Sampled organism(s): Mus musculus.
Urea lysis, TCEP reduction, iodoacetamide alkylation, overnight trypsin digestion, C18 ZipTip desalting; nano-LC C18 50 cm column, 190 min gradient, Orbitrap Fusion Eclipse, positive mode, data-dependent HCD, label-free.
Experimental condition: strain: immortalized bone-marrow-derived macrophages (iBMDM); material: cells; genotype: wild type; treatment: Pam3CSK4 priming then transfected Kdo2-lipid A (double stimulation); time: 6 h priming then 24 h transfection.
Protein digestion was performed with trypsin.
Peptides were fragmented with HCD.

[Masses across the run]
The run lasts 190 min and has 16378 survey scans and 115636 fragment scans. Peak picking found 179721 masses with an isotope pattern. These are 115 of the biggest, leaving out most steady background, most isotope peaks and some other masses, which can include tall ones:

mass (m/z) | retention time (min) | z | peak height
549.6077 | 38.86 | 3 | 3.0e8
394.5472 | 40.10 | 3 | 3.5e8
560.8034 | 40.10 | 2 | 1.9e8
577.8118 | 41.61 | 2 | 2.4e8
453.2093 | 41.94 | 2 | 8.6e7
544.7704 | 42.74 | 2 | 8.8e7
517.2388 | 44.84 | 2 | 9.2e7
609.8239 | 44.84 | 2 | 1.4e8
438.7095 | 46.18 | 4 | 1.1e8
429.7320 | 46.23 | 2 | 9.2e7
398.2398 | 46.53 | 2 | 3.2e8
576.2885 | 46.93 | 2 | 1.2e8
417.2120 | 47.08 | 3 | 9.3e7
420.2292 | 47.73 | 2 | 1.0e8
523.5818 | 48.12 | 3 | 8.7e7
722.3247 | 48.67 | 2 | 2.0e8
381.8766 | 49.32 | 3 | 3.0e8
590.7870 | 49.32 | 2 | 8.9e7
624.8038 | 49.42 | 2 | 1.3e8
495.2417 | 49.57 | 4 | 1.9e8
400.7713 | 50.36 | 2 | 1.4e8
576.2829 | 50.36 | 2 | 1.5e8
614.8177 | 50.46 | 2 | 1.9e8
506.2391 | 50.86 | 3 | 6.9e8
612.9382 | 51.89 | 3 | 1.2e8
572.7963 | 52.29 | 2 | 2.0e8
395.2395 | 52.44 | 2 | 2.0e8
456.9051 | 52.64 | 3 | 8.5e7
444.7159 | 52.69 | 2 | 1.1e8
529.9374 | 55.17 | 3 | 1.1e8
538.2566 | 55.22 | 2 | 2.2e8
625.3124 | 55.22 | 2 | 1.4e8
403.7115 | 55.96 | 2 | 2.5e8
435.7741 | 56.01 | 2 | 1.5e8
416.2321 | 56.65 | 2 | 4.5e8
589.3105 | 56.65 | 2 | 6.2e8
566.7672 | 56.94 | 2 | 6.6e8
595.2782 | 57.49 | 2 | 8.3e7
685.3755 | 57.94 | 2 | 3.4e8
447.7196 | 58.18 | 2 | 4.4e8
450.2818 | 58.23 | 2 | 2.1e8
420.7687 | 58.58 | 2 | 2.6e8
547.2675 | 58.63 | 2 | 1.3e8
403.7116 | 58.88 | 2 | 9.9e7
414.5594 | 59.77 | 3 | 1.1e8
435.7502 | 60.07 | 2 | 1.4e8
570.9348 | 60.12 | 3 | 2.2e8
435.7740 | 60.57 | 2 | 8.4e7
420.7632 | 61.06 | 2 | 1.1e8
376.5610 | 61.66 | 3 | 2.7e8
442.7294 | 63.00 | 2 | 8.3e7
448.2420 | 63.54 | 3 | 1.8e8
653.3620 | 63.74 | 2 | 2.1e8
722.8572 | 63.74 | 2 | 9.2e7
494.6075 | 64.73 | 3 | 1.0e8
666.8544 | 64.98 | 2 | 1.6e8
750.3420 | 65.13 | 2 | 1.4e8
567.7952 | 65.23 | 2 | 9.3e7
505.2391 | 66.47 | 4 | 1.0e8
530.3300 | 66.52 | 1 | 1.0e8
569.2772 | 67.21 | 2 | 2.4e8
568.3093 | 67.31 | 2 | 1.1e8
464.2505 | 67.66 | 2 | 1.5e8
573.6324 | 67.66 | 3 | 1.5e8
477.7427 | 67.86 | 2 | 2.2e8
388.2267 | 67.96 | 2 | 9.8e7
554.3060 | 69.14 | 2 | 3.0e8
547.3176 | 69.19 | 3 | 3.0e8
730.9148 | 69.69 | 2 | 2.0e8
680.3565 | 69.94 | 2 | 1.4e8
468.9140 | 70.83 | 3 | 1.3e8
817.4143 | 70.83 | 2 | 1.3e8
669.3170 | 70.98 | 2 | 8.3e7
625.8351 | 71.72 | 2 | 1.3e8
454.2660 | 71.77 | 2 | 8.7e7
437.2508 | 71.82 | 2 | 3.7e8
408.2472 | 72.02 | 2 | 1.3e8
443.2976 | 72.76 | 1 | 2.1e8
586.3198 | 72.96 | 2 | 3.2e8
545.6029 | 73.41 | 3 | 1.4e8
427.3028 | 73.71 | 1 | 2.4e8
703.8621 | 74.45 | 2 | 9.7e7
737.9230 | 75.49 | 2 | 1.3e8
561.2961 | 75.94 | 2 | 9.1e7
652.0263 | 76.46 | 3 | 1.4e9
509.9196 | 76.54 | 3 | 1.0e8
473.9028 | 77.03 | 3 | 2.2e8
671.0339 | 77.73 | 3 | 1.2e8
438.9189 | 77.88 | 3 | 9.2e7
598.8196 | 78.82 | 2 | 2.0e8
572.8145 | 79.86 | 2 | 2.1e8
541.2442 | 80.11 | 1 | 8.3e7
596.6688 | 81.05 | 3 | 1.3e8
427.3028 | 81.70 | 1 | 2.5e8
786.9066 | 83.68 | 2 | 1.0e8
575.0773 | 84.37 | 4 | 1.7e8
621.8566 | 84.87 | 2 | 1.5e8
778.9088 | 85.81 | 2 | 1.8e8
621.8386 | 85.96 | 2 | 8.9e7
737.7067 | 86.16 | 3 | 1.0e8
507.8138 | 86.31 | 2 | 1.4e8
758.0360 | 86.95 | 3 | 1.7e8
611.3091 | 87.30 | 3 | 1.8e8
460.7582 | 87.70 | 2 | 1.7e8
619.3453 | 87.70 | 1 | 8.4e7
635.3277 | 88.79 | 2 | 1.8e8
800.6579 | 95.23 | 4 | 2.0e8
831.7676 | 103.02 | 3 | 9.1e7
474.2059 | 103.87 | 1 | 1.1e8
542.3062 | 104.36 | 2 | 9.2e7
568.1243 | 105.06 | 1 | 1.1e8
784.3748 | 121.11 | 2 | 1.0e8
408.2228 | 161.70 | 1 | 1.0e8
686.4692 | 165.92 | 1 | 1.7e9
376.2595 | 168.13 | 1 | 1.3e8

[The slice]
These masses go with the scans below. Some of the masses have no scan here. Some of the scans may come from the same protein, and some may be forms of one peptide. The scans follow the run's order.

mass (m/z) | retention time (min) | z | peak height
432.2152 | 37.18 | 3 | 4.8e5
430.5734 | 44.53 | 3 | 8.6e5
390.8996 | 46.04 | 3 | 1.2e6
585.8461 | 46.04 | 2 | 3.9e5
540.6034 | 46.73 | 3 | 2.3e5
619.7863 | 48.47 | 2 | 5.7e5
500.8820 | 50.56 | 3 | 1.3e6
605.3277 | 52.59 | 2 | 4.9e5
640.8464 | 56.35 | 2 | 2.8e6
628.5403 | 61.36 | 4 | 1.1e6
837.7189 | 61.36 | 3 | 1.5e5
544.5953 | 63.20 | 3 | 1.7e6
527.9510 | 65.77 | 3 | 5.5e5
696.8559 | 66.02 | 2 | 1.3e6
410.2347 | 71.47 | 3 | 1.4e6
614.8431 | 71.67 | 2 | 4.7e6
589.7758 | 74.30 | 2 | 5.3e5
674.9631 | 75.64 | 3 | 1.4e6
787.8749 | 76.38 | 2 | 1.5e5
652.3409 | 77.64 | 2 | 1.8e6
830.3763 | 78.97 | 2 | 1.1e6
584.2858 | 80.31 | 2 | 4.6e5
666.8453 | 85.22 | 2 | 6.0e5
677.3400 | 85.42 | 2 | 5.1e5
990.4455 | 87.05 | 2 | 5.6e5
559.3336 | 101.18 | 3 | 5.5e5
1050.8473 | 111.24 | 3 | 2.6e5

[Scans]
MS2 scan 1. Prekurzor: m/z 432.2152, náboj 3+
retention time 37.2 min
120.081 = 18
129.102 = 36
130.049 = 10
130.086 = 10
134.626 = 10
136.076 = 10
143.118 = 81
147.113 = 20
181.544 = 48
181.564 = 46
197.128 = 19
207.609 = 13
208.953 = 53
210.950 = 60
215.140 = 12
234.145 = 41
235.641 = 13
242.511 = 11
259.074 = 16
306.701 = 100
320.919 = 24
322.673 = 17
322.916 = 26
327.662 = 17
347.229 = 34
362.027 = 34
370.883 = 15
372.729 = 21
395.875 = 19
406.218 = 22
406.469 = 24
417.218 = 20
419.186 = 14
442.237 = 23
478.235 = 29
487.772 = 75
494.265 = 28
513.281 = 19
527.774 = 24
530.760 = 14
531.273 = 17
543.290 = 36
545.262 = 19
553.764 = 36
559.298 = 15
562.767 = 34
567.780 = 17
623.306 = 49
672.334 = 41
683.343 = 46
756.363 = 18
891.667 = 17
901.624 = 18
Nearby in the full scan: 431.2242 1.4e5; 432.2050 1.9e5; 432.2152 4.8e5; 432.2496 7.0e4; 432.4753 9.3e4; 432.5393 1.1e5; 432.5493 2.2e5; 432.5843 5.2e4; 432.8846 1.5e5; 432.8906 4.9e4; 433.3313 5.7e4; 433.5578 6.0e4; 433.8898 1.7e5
Peptide: [Carbamidomethyl]-LRDTEEM[Oxidation]LSK
Assignment confidence: medium
Runners-up: none in contention
Source protein: Charged multivesicular body protein 4b (Chmp4b, Q9D8B3), if the peptide is right
Annotated peaks:
147.113  y1
234.145  y2
347.229  y3
494.265  y4
623.306  y5
562.767  y9 2+
442.237  b3
543.290  b4
672.334  b5
129.102  y1-H2O
130.086  y1-NH3
553.764  y9-H2O 2+
327.662  b5-H2O 2+
143.118  a1

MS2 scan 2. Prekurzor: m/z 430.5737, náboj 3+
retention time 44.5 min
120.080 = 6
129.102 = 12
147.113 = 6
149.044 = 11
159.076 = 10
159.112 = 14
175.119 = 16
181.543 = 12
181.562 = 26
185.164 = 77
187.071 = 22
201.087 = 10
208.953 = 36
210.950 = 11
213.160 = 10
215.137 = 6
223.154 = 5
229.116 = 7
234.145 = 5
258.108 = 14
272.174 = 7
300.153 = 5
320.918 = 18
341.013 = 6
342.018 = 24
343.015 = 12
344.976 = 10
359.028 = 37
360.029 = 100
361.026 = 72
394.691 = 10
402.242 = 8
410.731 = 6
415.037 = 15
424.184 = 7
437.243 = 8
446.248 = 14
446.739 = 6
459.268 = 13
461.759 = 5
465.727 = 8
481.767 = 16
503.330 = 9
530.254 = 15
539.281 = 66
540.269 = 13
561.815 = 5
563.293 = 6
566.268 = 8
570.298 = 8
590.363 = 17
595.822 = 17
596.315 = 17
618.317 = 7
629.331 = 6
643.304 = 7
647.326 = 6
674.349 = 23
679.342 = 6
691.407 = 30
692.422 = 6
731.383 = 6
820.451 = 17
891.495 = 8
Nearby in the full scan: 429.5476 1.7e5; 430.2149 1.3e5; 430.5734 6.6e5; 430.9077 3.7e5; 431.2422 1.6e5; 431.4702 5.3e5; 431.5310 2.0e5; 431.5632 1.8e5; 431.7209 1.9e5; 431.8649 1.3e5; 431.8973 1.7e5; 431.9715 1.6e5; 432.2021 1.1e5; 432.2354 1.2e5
Peptide: VIDAAETSSLRK
Assignment confidence: high
Runners-up: none in contention
Source protein: E3 ubiquitin/ISG15 ligase TRIM25 (Trim25, Q61510)
Annotated peaks:
147.113  y1
503.330  y4
590.363  y5
691.407  y6
820.451  y7
410.731  y7 2+
891.495  y8
446.248  y8 2+
481.767  y9 2+
539.281  y10 2+
595.822  y11 2+
213.160  b2
129.102  y1-H2O
437.243  y8-H2O 2+
563.293  b11-H2O 2+
185.164  a2
258.108  int. DAA
300.153  int. IDA

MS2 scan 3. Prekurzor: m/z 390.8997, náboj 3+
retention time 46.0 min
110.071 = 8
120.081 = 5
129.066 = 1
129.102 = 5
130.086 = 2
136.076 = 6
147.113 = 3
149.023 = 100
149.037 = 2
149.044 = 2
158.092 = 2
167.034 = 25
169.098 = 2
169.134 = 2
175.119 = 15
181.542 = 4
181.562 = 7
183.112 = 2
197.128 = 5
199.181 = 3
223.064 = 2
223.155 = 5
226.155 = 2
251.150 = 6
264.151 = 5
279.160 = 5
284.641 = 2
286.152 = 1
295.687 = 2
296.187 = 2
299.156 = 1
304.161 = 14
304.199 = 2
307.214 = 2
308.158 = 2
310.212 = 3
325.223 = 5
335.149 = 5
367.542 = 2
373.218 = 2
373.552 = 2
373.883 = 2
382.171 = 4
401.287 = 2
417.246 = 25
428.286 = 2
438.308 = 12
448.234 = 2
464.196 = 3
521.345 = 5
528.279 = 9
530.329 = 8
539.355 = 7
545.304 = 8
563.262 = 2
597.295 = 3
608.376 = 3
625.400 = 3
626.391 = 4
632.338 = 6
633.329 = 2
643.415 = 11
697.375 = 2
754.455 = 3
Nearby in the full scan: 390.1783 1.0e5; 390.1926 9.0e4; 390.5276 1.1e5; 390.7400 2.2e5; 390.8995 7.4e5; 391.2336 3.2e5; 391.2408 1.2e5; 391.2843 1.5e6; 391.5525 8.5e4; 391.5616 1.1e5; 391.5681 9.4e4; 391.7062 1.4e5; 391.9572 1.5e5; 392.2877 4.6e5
Peptide: KPVLTSQLER
Assignment confidence: high
Runners-up: none in contention
Source protein: Aldehyde dehydrogenase family 16 member A1 (Aldh16a1, Q571I9)
Annotated peaks:
175.119  y1
304.161  y2
417.246  y3
545.304  y4
632.338  y5
226.155  b2
325.223  b3
438.308  b4
539.355  b5
626.391  b6
754.455  b7
158.092  y1-NH3
286.152  y2-H2O
528.279  y4-NH3
264.151  y4-H2O 2+
308.158  y5-NH3 2+
307.214  b3-H2O
521.345  b5-H2O
608.376  b6-H2O
310.212  int. PVL

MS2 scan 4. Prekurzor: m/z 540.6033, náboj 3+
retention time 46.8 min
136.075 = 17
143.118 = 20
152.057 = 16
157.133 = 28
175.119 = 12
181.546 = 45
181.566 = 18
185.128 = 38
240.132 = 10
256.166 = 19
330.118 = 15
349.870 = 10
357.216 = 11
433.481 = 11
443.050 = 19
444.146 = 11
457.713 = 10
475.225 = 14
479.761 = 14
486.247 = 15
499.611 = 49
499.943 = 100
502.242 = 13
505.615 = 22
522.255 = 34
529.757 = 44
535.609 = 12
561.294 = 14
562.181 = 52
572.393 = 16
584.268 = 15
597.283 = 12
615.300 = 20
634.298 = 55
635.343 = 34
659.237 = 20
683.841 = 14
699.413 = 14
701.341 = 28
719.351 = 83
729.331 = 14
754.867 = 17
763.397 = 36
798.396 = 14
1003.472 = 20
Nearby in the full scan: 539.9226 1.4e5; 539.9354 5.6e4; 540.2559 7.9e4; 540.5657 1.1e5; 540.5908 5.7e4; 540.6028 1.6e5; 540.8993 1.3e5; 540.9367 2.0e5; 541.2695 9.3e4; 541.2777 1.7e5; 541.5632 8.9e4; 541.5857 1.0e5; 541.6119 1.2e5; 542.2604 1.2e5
Peptide: KVEEENQGAIDM[Oxidation]IK
Assignment confidence: high
Runners-up: none in contention
Source protein: Cytospin-B (Specc1, Q5SXY1)
Annotated peaks:
522.255  y4
635.343  y5
763.397  y7
357.216  b3
486.247  b4
615.300  b5
729.331  b6
457.713  b8 2+
597.283  b5-H2O
701.341  a6

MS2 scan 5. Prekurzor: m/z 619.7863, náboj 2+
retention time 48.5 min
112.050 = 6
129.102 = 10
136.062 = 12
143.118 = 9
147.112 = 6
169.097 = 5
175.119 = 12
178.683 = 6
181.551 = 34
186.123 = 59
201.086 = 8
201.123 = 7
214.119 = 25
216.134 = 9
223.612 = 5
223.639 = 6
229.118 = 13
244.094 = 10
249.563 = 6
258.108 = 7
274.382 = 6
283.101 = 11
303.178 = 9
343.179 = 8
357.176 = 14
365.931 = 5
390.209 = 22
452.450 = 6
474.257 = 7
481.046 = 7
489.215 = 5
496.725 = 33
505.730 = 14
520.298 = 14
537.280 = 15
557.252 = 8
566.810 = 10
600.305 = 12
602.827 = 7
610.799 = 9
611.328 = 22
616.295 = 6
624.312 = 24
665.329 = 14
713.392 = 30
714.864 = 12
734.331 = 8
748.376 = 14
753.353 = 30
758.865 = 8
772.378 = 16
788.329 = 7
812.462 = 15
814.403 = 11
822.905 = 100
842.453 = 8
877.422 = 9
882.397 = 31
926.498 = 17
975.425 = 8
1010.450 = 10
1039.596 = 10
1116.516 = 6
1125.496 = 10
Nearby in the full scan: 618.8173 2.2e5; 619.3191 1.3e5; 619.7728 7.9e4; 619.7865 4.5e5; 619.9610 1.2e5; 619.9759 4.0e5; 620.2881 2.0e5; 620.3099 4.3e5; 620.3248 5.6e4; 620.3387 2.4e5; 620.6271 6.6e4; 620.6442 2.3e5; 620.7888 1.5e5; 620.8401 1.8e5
Peptide: LDQEESFSQR
Assignment confidence: high
Runners-up: none in contention
Source protein: Apoptotic protease-activating factor 1 (Apaf1, O88879)
Annotated peaks:
175.119  y1
303.178  y2
390.209  y3
537.280  y4
624.312  y5
753.353  y6
882.397  y7
1010.450  y8
505.730  y8 2+
229.118  b2
357.176  b3
496.725  y8-H2O 2+
201.123  a2

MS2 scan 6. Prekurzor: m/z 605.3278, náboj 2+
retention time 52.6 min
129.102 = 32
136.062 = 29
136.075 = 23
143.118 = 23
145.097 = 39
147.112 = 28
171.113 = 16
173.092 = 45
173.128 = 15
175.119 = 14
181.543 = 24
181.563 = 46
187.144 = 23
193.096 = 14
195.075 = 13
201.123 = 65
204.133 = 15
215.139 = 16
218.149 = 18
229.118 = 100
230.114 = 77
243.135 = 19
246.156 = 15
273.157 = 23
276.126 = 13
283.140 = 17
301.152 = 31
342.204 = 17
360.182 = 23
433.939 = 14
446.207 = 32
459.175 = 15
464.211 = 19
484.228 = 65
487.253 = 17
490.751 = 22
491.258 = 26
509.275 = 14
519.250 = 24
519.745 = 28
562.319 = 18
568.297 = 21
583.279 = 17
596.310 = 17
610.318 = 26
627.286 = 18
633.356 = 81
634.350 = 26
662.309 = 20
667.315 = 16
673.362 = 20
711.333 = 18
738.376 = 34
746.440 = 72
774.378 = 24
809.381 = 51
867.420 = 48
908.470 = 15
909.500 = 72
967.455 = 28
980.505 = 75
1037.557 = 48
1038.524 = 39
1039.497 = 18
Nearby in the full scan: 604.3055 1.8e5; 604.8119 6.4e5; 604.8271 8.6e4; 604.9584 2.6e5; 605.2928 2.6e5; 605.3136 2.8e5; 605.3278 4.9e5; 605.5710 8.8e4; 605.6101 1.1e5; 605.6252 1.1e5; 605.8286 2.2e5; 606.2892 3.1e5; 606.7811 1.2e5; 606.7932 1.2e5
Peptide: TAGAYIASQTVK
Assignment confidence: high
Runners-up: none in contention
Source protein: Proteasome subunit beta type-5 (Psmb5, O55234)
Annotated peaks:
147.112  y1
562.319  y5
633.356  y6
746.440  y7
909.500  y8
1037.557  y10
173.092  b2
230.114  b3
301.152  b4
464.211  b5
129.102  y1-H2O
283.140  b4-H2O
446.207  b5-H2O
145.097  a2
273.157  a4
136.075  imm. Y

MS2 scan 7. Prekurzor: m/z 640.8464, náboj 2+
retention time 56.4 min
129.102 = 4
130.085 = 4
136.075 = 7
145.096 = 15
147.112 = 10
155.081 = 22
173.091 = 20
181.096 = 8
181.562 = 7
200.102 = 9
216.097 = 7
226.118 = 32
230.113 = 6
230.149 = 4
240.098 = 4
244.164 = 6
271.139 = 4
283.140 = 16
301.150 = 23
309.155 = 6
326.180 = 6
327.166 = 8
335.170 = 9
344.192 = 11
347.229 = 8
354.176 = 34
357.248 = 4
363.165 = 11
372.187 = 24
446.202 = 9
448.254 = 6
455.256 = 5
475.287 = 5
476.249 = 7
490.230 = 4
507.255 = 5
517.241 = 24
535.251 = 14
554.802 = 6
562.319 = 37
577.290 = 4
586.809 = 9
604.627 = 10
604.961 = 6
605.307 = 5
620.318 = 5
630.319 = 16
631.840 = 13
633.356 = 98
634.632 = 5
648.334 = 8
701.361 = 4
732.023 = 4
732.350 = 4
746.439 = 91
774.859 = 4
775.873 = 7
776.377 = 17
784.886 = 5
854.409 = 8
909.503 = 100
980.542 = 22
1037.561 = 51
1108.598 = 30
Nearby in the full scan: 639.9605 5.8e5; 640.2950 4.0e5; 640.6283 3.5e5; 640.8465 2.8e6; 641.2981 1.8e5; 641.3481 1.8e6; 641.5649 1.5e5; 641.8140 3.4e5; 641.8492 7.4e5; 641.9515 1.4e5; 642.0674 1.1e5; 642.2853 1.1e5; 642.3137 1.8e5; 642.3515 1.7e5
Compared with scan 6, the neutral mass is about 71.04 Da heavier. Shared peaks include that scan's y1, y5, y6, y7, y8 and y10. Shifted by that mass: that scan's b3 to 301.150 (b4 here), b4 to 372.187 (b5 here), b5 to 535.251 (b6 here).
Peptide: ATAGAYIASQTVK
Assignment confidence: high
Runners-up: none in contention
Source protein: Proteasome subunit beta type-5 (Psmb5, O55234)
Annotated peaks:
147.112  y1
347.229  y3
475.287  y4
562.319  y5
633.356  y6
746.439  y7
909.503  y8
455.256  y8 2+
980.542  y9
1037.561  y10
1108.598  y11
554.802  y11 2+
173.091  b2
301.150  b4
372.187  b5
535.251  b6
648.334  b7
129.102  y1-H2O
130.085  y1-NH3
155.081  b2-H2O
226.118  b3-H2O
283.140  b4-H2O
354.176  b5-H2O
517.241  b6-H2O
630.319  b7-H2O
701.361  b8-H2O
145.096  a2
344.192  a5
507.255  a6
631.840  precursor-H2O 2+
200.102  int. AGA
216.097  int. SQ
230.113  int. QT
363.165  int. AGAY
136.075  imm. Y

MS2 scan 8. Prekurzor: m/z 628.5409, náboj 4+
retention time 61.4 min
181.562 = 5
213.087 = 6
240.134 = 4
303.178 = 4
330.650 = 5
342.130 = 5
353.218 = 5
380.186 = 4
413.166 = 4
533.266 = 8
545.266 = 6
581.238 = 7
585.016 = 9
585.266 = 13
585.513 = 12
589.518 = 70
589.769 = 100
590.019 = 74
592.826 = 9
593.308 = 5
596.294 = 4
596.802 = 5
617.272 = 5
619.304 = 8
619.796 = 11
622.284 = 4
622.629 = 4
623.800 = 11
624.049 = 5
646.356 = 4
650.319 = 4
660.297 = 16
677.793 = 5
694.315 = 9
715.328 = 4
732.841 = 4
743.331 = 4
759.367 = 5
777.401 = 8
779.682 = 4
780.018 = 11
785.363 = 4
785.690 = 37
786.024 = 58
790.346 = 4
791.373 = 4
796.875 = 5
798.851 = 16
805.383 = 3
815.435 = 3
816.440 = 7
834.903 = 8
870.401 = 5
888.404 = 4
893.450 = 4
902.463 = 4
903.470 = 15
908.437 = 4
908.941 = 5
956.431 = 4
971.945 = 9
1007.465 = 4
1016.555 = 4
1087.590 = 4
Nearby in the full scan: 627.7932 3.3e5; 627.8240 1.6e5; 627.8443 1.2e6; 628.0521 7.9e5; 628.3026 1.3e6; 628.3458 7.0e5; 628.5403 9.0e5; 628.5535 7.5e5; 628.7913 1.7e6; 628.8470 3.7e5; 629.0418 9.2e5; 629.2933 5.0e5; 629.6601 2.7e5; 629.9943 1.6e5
Peptide: GVPDEAGFEQQNHTLEVDSSSHK
Assignment confidence: fairly high
Runners-up: none in contention
Source protein: Caspase-8 (Casp8, O89110)
Annotated peaks:
545.266  y5
660.297  y6
330.650  y6 2+
759.367  y7
380.186  y7 2+
888.404  y8
805.383  y14 2+
971.945  y17 2+
1007.465  y18 2+
785.690  y21 3+
589.518  y21 4+
870.401  y8-H2O
732.841  y13-NH3 2+
796.875  y14-NH3 2+
624.049  precursor-H2O 4+
589.769  y21 4+ 13C
590.019  y21 4+ 13C2
786.024  y21 3+ 13C

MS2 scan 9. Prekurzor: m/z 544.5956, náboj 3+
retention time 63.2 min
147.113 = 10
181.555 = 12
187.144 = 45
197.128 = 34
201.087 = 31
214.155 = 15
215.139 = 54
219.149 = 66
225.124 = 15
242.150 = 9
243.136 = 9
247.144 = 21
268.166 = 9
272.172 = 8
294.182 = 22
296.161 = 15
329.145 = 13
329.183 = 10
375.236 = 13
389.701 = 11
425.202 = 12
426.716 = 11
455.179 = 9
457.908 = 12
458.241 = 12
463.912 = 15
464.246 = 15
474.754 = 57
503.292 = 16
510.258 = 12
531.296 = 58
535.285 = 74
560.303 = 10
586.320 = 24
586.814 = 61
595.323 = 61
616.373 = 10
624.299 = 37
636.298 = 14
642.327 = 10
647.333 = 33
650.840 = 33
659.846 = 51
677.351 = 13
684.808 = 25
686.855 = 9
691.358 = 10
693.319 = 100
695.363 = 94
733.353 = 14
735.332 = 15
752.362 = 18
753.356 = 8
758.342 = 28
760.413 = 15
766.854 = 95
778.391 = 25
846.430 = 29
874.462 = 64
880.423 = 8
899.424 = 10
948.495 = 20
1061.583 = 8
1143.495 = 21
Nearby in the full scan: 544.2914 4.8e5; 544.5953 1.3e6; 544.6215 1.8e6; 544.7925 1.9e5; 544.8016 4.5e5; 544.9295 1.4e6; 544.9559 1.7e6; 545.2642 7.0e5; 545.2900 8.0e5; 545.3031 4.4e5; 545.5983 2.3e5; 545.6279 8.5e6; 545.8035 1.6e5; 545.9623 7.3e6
Peptide: VFNKDEFQNSEFK
Assignment confidence: high
Runners-up: none in contention
Source protein: Interferon-induced protein with tetratricopeptide repeats 2 (Ifit2, Q64112)
Annotated peaks:
147.113  y1
294.182  y2
510.258  y4
624.299  y5
752.362  y6
899.424  y7
1143.495  y9
636.298  y10 2+
693.319  y11 2+
766.854  y12 2+
247.144  b2
733.353  b6
880.423  b7
735.332  y6-NH3
684.808  y11-NH3 2+
758.342  y12-NH3 2+
219.149  a2
Probably mixed in: ELAEQLGLSTGEKEK/3 at m/z 544.62, with b2 243.136, y6 691.358, y7 778.391, y9 948.495, y10 1061.583

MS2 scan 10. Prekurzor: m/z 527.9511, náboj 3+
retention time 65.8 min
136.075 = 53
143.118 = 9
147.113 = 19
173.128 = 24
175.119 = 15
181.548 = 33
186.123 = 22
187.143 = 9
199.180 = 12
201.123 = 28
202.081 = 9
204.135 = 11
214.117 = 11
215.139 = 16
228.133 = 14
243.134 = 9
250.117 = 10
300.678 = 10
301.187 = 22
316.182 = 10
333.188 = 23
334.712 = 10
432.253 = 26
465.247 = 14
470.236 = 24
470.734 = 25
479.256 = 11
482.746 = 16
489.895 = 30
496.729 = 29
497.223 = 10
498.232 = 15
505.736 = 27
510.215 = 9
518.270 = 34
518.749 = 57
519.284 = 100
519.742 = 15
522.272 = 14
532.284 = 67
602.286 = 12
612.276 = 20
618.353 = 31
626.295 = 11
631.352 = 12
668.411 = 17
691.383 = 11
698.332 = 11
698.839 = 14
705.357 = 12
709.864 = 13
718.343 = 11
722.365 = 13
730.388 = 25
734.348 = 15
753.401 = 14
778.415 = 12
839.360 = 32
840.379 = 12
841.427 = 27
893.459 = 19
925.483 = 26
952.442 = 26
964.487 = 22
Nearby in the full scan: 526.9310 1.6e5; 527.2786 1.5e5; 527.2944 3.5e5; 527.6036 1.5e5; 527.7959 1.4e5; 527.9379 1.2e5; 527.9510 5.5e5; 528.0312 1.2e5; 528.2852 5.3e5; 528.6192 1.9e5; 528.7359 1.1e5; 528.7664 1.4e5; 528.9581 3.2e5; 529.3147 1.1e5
Peptide: SNFKPGVYAVSVTGR
Assignment confidence: high
Runners-up: none in contention
Source protein: Transcription elongation factor SPT4-A (Supt4h1a, P63271) (or a close relative)
Annotated peaks:
175.119  y1
333.188  y3
432.253  y4
519.284  y5
618.353  y6
202.081  b2
730.388  b7
893.459  b8
964.487  b9
482.746  b9 2+
532.284  b10 2+
300.678  y6-H2O 2+
522.272  precursor-NH3 3+
136.075  imm. Y

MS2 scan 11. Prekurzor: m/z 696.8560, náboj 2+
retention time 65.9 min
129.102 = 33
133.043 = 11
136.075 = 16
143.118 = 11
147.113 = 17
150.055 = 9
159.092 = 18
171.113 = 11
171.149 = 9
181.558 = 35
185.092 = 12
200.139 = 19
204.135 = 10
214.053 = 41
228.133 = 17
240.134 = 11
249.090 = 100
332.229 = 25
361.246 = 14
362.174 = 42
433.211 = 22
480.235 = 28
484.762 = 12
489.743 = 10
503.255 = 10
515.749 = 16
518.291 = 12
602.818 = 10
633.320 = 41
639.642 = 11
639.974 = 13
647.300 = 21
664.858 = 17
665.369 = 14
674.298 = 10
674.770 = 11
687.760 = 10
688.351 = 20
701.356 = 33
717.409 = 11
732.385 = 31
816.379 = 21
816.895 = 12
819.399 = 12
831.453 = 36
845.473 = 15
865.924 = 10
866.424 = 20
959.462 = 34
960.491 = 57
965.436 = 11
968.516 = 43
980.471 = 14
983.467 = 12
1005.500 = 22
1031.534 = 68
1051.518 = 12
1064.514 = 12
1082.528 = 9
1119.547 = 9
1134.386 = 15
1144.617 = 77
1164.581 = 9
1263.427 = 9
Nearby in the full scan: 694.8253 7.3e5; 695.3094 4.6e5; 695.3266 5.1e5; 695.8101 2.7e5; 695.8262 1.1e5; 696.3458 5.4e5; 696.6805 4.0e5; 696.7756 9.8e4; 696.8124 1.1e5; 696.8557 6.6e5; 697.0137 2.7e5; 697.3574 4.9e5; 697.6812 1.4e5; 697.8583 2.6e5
Peptide: TM[Oxidation]LAENNLETLK
Assignment confidence: high
Runners-up: none in contention
Source protein: Caspase-8 (Casp8, O89110)
Annotated peaks:
147.113  y1
361.246  y3
717.409  y6
831.453  y7
960.491  y8
1031.534  y9
1144.617  y10
249.090  b2
362.174  b3
433.211  b4
129.102  y1-H2O
185.092  b2-CH4SO
664.858  precursor-CH4SO 2+

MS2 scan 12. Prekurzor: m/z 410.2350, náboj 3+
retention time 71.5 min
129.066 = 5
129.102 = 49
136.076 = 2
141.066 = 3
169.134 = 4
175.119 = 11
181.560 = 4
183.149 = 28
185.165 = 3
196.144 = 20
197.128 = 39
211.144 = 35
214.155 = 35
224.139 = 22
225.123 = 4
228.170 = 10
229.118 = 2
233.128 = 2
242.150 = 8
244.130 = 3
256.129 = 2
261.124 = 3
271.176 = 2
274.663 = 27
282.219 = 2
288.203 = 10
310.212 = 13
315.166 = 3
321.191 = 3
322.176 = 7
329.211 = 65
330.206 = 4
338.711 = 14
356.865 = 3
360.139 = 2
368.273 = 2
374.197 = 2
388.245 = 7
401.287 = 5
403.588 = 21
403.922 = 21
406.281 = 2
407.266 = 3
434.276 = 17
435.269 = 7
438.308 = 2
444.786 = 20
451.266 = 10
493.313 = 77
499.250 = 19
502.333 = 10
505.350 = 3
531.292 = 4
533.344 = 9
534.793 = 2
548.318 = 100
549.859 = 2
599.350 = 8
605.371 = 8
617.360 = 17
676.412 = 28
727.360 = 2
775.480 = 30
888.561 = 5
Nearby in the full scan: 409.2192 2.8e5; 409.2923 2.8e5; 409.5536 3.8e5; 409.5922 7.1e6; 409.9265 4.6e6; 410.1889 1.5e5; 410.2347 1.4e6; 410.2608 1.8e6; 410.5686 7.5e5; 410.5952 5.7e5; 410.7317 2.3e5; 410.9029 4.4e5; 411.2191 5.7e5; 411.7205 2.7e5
Peptide: KDPSAIDTLLR
Assignment confidence: fairly high
Runners-up: none in contention
Source protein: Interferon-induced protein with tetratricopeptide repeats 2 (Ifit2, Q64112)
Annotated peaks:
175.119  y1
288.203  y2
401.287  y3
502.333  y4
617.360  y5
244.130  b2
499.250  b5
727.360  b7
271.176  y2-NH3
599.350  y5-H2O
Probably mixed in: QLPLVKPYLR/3 at m/z 409.59, with b2 242.150, y3 451.266, y4 548.318, y5 676.412, y6 775.480, y7 888.561

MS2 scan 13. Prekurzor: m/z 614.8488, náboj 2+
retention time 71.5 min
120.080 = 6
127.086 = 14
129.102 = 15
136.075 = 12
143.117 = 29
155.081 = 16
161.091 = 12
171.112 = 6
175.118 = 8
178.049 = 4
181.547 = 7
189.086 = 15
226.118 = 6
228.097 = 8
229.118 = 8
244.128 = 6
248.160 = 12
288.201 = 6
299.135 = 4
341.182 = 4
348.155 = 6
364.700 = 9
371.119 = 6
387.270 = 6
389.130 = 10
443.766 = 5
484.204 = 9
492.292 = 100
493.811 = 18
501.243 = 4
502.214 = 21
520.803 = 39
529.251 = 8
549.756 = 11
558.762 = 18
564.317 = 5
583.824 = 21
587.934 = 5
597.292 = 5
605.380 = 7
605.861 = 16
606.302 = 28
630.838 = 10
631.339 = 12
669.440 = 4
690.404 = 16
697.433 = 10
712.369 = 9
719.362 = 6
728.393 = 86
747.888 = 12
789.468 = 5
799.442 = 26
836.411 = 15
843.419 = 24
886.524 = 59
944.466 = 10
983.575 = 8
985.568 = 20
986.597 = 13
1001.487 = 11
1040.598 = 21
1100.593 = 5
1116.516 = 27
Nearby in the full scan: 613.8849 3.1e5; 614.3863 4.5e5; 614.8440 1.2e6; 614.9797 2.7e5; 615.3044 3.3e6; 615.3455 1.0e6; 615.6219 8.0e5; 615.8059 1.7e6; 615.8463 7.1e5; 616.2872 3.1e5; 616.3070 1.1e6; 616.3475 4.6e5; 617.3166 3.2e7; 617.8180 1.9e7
The same neutral mass as scan 12, in a different charge state and at about the same time. Recurring here: scan 12's b2, y1 and y2.
Peptide: KDPSAIDTLLR
Assignment confidence: fairly high
Runners-up: none in contention
Source protein: Interferon-induced protein with tetratricopeptide repeats 2 (Ifit2, Q64112)
Annotated peaks:
175.118  y1
288.201  y2
985.568  y9
1100.593  y10
244.128  b2
341.182  b3
226.118  b2-H2O

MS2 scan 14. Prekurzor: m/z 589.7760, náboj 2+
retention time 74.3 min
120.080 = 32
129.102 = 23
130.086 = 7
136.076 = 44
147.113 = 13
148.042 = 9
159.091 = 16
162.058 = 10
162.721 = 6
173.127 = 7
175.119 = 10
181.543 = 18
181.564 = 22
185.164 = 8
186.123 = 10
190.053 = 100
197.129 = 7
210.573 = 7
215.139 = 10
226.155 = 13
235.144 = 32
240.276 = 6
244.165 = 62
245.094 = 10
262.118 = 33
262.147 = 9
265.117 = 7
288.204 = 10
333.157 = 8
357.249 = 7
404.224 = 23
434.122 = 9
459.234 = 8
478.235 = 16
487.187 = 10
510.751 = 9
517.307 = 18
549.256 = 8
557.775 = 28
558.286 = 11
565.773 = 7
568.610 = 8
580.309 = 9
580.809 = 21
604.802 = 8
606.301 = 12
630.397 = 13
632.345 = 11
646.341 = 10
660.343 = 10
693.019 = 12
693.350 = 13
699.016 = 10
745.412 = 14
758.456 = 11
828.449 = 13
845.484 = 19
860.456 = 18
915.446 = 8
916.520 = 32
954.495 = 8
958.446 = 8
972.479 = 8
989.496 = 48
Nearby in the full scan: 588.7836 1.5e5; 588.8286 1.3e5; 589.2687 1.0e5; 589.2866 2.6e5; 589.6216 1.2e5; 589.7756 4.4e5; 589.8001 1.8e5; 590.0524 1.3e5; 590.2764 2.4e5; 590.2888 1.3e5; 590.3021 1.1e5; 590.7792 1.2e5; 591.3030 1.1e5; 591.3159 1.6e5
Peptide: [Acetyl]-M[Oxidation]EDIM[Oxidation]QLPK
Assignment confidence: high
Runners-up: none in contention
Source protein: Replication protein A 14 kDa subunit (Rpa3, Q9CQ71)
Annotated peaks:
147.113  y1
244.165  y2
357.249  y3
632.345  y5
860.456  y7
989.496  y8
190.053  b1
434.122  b3
129.102  y1-H2O
130.086  y1-NH3
226.155  y2-H2O
972.479  y8-NH3
162.058  a1
557.775  precursor-CH4SO 2+

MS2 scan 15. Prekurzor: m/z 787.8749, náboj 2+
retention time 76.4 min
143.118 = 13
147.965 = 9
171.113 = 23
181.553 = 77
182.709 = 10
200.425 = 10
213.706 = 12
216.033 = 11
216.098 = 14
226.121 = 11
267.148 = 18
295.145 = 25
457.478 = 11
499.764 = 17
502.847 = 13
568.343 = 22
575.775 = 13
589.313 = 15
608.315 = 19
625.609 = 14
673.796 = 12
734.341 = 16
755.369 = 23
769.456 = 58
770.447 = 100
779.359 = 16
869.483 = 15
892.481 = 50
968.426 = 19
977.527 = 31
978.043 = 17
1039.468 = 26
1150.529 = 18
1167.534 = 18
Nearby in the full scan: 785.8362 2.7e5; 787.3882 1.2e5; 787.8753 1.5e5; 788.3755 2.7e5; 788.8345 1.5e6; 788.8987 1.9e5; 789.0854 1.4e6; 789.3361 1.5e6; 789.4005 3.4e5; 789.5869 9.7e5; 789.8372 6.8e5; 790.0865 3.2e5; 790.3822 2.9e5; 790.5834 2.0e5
Peptide: FFIQAC[Carbamidomethyl]QGSNFQK
Assignment confidence: medium
Runners-up: none in contention
Source protein: Caspase-8 (Casp8, O89110), if the peptide is right
Annotated peaks:
968.426  y8
1167.534  y10
295.145  b2
1039.468  b9
589.313  b5-H2O
267.148  a2
779.359  precursor-NH3 2+

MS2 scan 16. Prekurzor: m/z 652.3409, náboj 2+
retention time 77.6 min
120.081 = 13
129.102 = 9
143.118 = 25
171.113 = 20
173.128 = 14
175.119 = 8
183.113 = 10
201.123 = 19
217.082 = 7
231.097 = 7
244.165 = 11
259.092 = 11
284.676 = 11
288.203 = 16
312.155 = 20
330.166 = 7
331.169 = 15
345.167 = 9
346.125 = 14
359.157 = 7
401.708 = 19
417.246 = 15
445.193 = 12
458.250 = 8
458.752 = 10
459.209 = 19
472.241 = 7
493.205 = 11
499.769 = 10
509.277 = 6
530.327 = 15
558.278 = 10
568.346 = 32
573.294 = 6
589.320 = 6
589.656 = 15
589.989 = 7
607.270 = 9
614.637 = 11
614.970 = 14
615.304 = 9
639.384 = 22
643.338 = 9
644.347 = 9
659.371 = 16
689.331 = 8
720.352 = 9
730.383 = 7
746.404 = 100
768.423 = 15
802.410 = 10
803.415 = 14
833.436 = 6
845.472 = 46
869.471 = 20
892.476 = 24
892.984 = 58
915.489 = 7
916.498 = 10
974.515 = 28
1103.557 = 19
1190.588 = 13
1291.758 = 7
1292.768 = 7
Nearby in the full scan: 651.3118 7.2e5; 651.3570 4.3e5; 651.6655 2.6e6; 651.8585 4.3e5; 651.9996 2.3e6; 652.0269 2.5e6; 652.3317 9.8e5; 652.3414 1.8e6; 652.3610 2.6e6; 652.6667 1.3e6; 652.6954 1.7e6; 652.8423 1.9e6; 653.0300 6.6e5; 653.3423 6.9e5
Peptide: LSEEVSELELR
Assignment confidence: high
Runners-up: none in contention
Source protein: Caspase-8 (Casp8, O89110)
Annotated peaks:
175.119  y1
288.203  y2
417.246  y3
530.327  y4
659.371  y5
746.404  y6
845.472  y7
974.515  y8
1103.557  y9
1190.588  y10
201.123  b2
330.166  b3
459.209  b4
558.278  b5
183.113  b2-H2O
312.155  b3-H2O
173.128  a2
643.338  precursor-H2O 2+
346.125  int. SEE
445.193  int. SEEV
Probably mixed in: VAPEEHPVLLTEAPLNPK/3 at m/z 652.03, with b2 171.113, y2 244.165, y5 568.346, y6 639.384, y7 768.423, y8 869.471, y12 1291.758

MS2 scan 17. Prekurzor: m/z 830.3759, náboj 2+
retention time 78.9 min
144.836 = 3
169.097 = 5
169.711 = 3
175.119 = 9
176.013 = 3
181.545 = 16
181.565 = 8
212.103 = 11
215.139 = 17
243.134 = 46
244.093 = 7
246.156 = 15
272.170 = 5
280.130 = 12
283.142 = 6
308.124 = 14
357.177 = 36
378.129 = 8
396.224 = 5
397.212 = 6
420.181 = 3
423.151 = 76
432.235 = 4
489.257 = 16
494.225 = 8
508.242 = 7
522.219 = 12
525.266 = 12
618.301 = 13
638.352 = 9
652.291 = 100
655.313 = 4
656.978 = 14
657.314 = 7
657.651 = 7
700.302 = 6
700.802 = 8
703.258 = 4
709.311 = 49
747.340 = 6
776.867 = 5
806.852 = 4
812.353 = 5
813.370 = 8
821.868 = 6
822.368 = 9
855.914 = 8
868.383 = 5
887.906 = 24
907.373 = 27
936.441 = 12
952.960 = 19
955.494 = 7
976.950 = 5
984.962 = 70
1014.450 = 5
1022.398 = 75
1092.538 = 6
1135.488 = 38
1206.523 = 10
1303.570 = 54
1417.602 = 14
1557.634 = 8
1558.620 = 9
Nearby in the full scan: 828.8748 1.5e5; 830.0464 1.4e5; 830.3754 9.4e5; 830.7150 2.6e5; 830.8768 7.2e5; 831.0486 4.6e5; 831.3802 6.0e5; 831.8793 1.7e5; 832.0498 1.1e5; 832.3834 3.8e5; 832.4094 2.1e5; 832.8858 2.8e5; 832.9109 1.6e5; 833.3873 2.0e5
Peptide: IENPALDC[Carbamidomethyl]EEGWAR
Assignment confidence: high
Runners-up: none in contention
Source protein: Interferon-induced protein with tetratricopeptide repeats 2 (Ifit2, Q64112)
Annotated peaks:
175.119  y1
246.156  y2
432.235  y3
489.257  y4
618.301  y5
747.340  y6
907.373  y7
1022.398  y8
1135.488  y9
1206.523  y10
1303.570  y11
652.291  y11 2+
709.311  y12 2+
243.134  b2
357.177  b3
525.266  b5
638.352  b6
700.302  y12-H2O 2+
700.802  y12-NH3 2+
508.242  b5-NH3
215.139  a2
821.868  precursor-NH3 2+
169.097  int. PA
212.103  int. NP
244.093  int. EN
283.142  int. NPA
396.224  int. NPAL
822.368  precursor-NH3 2+ 13C

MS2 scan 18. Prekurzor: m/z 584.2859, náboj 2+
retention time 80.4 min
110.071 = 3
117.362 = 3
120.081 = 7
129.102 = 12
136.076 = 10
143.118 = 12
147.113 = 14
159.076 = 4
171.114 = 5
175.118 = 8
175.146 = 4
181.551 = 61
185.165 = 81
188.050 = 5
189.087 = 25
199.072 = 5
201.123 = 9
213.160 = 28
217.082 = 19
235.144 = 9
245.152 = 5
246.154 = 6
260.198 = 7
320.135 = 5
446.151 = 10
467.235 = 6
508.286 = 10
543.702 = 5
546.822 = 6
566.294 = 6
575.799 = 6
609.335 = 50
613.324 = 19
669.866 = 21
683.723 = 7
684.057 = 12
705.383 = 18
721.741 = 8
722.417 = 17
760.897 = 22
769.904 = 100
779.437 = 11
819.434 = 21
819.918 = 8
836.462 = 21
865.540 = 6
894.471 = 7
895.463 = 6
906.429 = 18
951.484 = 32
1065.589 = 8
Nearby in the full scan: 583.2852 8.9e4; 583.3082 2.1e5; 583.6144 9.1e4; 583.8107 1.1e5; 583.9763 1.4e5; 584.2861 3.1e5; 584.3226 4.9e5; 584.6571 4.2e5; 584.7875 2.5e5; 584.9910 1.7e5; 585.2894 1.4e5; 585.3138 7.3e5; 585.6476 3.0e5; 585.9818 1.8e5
Peptide: DTDGGITSFVR
Assignment confidence: high
Runners-up: none in contention
Source protein: Apoptotic protease-activating factor 1 (Apaf1, O88879)
Annotated peaks:
175.118  y1
508.286  y4
609.335  y5
722.417  y6
779.437  y7
836.462  y8
951.484  y9
217.082  b2
446.151  b5
705.383  y6-NH3
819.434  y8-NH3
467.235  y9-H2O 2+
199.072  b2-H2O
189.087  a2
120.081  imm. F

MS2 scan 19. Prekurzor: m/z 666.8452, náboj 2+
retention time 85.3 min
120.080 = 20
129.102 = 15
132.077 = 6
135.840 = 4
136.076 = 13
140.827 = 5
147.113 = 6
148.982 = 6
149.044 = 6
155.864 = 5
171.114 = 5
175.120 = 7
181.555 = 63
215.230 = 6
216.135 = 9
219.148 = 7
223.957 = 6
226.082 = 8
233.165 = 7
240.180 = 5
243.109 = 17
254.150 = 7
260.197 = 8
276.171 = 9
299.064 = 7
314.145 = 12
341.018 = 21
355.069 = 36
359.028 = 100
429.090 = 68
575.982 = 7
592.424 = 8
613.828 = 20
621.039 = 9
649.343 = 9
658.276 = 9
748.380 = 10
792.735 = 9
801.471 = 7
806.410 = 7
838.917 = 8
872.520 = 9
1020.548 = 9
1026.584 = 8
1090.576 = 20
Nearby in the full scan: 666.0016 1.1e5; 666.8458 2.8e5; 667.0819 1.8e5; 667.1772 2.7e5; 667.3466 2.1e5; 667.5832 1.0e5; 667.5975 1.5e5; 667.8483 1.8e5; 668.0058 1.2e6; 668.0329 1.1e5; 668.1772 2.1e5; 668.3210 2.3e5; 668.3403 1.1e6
Peptide: NQAM[Oxidation]ALVEEALK
Assignment confidence: fairly high
Runners-up: none in contention
Source protein: Interferon-induced protein with tetratricopeptide repeats 2 (Ifit2, Q64112)
Annotated peaks:
147.113  y1
260.197  y2
801.471  y7
872.520  y8
1090.576  y10
243.109  b2
314.145  b3
129.102  y1-H2O
1026.584  y10-CH4SO
226.082  b2-NH3

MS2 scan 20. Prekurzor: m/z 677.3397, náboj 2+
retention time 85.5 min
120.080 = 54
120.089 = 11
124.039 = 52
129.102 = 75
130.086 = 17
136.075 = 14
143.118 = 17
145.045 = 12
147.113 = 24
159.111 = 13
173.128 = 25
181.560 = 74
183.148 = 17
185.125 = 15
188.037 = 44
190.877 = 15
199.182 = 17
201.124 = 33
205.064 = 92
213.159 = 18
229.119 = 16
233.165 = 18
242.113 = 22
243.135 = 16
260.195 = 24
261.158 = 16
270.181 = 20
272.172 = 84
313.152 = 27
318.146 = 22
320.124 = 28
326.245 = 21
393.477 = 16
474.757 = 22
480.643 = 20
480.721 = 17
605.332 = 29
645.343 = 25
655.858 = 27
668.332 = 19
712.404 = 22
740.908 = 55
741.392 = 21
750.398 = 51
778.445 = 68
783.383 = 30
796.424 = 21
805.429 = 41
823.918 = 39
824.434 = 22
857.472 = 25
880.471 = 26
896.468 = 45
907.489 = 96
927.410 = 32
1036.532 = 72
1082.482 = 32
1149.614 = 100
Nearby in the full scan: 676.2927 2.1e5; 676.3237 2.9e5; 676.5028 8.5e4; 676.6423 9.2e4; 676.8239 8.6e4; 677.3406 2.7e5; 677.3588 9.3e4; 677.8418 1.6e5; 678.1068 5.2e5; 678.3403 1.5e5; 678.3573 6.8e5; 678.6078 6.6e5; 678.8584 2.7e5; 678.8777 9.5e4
Peptide: GM[Oxidation]LEEGNLSFLK
Assignment confidence: high
Runners-up: none in contention
Source protein: Caspase-8 (Casp8, O89110)
Annotated peaks:
147.113  y1
260.195  y2
778.445  y7
907.489  y8
1036.532  y9
1149.614  y10
205.064  b2
318.146  b3
129.102  y1-H2O
130.086  y1-NH3
645.343  precursor-CH4SO 2+
668.332  precursor-H2O 2+
120.080  imm. F

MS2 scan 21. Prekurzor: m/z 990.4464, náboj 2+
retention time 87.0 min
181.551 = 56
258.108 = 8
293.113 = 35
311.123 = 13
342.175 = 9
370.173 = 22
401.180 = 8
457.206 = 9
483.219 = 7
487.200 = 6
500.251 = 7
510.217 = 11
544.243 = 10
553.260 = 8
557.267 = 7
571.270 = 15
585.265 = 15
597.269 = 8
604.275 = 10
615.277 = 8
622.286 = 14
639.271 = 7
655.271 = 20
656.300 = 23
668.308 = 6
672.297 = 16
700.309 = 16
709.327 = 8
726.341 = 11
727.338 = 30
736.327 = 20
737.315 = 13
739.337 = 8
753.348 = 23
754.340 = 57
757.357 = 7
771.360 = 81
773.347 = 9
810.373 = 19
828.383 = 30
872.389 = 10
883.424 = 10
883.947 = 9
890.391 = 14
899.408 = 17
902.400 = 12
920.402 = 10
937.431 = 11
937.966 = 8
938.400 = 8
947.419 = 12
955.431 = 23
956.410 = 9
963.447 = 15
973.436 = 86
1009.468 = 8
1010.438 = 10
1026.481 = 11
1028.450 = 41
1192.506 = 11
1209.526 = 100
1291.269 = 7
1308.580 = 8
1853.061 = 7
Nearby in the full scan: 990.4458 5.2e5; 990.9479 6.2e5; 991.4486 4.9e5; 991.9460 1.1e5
Peptide: GVDSANQVPSASLDEAGAEY
Assignment confidence: fairly high
Runners-up: none in contention
Source protein: a variant or close relative of Interferon-induced protein with tetratricopeptide repeats 2 (Ifit2, Q64112)
Annotated peaks:
311.123  y2
510.217  y5
639.271  y6
1209.526  y12
1308.580  y13
544.243  b6
672.297  b7
771.360  b8
955.431  b10
1026.481  b11
293.113  y2-H2O
655.271  b7-NH3
753.348  b8-H2O
754.340  b8-NH3
937.431  b10-H2O
1009.468  b11-NH3
258.108  int. EAG
342.175  int. NQV
401.180  int. SANQ
571.270  int. PSASLD

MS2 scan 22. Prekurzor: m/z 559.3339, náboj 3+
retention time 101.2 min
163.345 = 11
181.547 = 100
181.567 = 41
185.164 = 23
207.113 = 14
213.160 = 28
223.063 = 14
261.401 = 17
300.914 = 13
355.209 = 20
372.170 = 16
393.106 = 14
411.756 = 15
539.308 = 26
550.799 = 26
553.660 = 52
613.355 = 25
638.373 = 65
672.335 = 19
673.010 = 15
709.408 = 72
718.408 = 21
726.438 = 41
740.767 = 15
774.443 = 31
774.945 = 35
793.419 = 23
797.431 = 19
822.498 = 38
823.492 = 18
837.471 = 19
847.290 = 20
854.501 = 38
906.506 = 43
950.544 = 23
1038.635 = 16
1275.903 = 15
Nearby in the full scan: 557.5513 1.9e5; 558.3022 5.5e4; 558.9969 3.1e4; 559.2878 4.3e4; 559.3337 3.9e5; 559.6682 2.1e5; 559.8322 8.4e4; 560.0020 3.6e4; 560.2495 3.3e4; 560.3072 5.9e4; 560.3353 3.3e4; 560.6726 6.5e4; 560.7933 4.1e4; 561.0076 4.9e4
Peptide: KLEELIQLAVNHLR
Assignment confidence: high
Runners-up: none in contention
Source protein: Interferon-induced protein with tetratricopeptide repeats 2 (Ifit2, Q64112)
Annotated peaks:
539.308  y4
638.373  y5
709.408  y6
355.209  y6 2+
822.498  y7
411.756  y7 2+
950.544  y8
774.443  y13 2+
613.355  b5
726.438  b6
854.501  b7
1038.635  b9
837.471  b7-NH3
553.660  precursor-NH3 3+
774.945  y13 2+ 13C

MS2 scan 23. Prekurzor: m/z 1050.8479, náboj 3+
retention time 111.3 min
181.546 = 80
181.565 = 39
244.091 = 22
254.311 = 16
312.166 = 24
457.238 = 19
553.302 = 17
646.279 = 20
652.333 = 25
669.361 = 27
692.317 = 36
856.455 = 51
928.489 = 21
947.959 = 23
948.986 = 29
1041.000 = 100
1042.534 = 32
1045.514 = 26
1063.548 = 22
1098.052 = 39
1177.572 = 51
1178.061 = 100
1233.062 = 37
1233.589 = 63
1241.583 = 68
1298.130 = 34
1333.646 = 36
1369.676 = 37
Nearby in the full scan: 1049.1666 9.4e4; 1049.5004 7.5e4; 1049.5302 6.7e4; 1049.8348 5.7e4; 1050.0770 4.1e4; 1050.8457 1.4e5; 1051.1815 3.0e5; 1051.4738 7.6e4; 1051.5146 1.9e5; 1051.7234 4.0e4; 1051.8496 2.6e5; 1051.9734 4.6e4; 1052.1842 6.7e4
Peptide: GLNEAALQC[Carbamidomethyl]LGEAEGFIQQQHPDQVEIR
Assignment confidence: fairly high
Runners-up: none in contention
Source protein: Interferon-induced protein with tetratricopeptide repeats 2 (Ifit2, Q64112)
Annotated peaks:
856.455  y7
947.959  y16 2+
1041.000  y18 2+
1177.572  y20 2+
1241.583  y21 2+
1298.130  y22 2+
1333.646  y23 2+
669.361  b7
1233.062  y21-NH3 2+
652.333  b7-NH3
244.091  int. NE

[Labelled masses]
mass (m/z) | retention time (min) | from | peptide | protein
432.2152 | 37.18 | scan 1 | [Carbamidomethyl]-LRDTEEM[Oxidation]LSK (uncertain) | Chmp4b, if the peptide is right
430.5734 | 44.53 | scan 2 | VIDAAETSSLRK | Trim25
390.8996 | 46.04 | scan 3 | KPVLTSQLER | Aldh16a1
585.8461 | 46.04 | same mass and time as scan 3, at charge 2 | KPVLTSQLER | Aldh16a1
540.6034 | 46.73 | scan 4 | KVEEENQGAIDM[Oxidation]IK | Specc1
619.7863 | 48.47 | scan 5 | LDQEESFSQR | Apaf1
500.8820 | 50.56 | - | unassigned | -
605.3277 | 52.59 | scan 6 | TAGAYIASQTVK | Psmb5
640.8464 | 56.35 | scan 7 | ATAGAYIASQTVK | Psmb5
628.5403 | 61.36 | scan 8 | GVPDEAGFEQQNHTLEVDSSSHK | Casp8
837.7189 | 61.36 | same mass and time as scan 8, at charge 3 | GVPDEAGFEQQNHTLEVDSSSHK | Casp8
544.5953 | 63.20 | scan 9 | VFNKDEFQNSEFK | Ifit2
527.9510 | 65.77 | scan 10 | SNFKPGVYAVSVTGR | Supt4h1a (or a close relative)
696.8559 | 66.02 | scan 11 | TM[Oxidation]LAENNLETLK | Casp8
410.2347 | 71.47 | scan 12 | KDPSAIDTLLR | Ifit2
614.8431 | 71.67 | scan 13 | KDPSAIDTLLR | Ifit2
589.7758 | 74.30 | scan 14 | [Acetyl]-M[Oxidation]EDIM[Oxidation]QLPK | Rpa3
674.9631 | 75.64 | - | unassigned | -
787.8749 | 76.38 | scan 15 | FFIQAC[Carbamidomethyl]QGSNFQK (uncertain) | Casp8, if the peptide is right
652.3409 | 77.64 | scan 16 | LSEEVSELELR | Casp8
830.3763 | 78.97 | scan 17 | IENPALDC[Carbamidomethyl]EEGWAR | Ifit2
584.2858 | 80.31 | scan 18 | DTDGGITSFVR | Apaf1
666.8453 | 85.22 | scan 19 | NQAM[Oxidation]ALVEEALK | Ifit2
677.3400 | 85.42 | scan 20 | GM[Oxidation]LEEGNLSFLK | Casp8
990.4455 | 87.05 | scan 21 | GVDSANQVPSASLDEAGAEY | a variant or close relative of Ifit2
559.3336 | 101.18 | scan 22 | KLEELIQLAVNHLR | Ifit2
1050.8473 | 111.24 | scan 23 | GLNEAALQC[Carbamidomethyl]LGEAEGFIQQQHPDQVEIR | Ifit2

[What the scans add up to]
- Scans 5 and 18: 2 peptides of Apoptotic protease-activating factor 1 (Apaf1, O88879). These scans cover residues 101-111 and 206-215 of its 1249 residues.
- Scans 6 and 7: 2 peptides of Proteasome subunit beta type-5 (Psmb5, O55234). These scans cover residues 79-91 of its 264 residues.
- Scans 8, 11, 16 and 20: 4 peptides of Caspase-8 (Casp8, O89110). These scans cover residues 52-63, 108-118, 150-161 and 370-392 of its 480 residues. Scan 15 may belong here too.
- Scans 9, 12, 13, 17, 19, 21, 22 and 23: 7 peptides of Interferon-induced protein with tetratricopeptide repeats 2 (Ifit2, Q64112) or of its close relatives.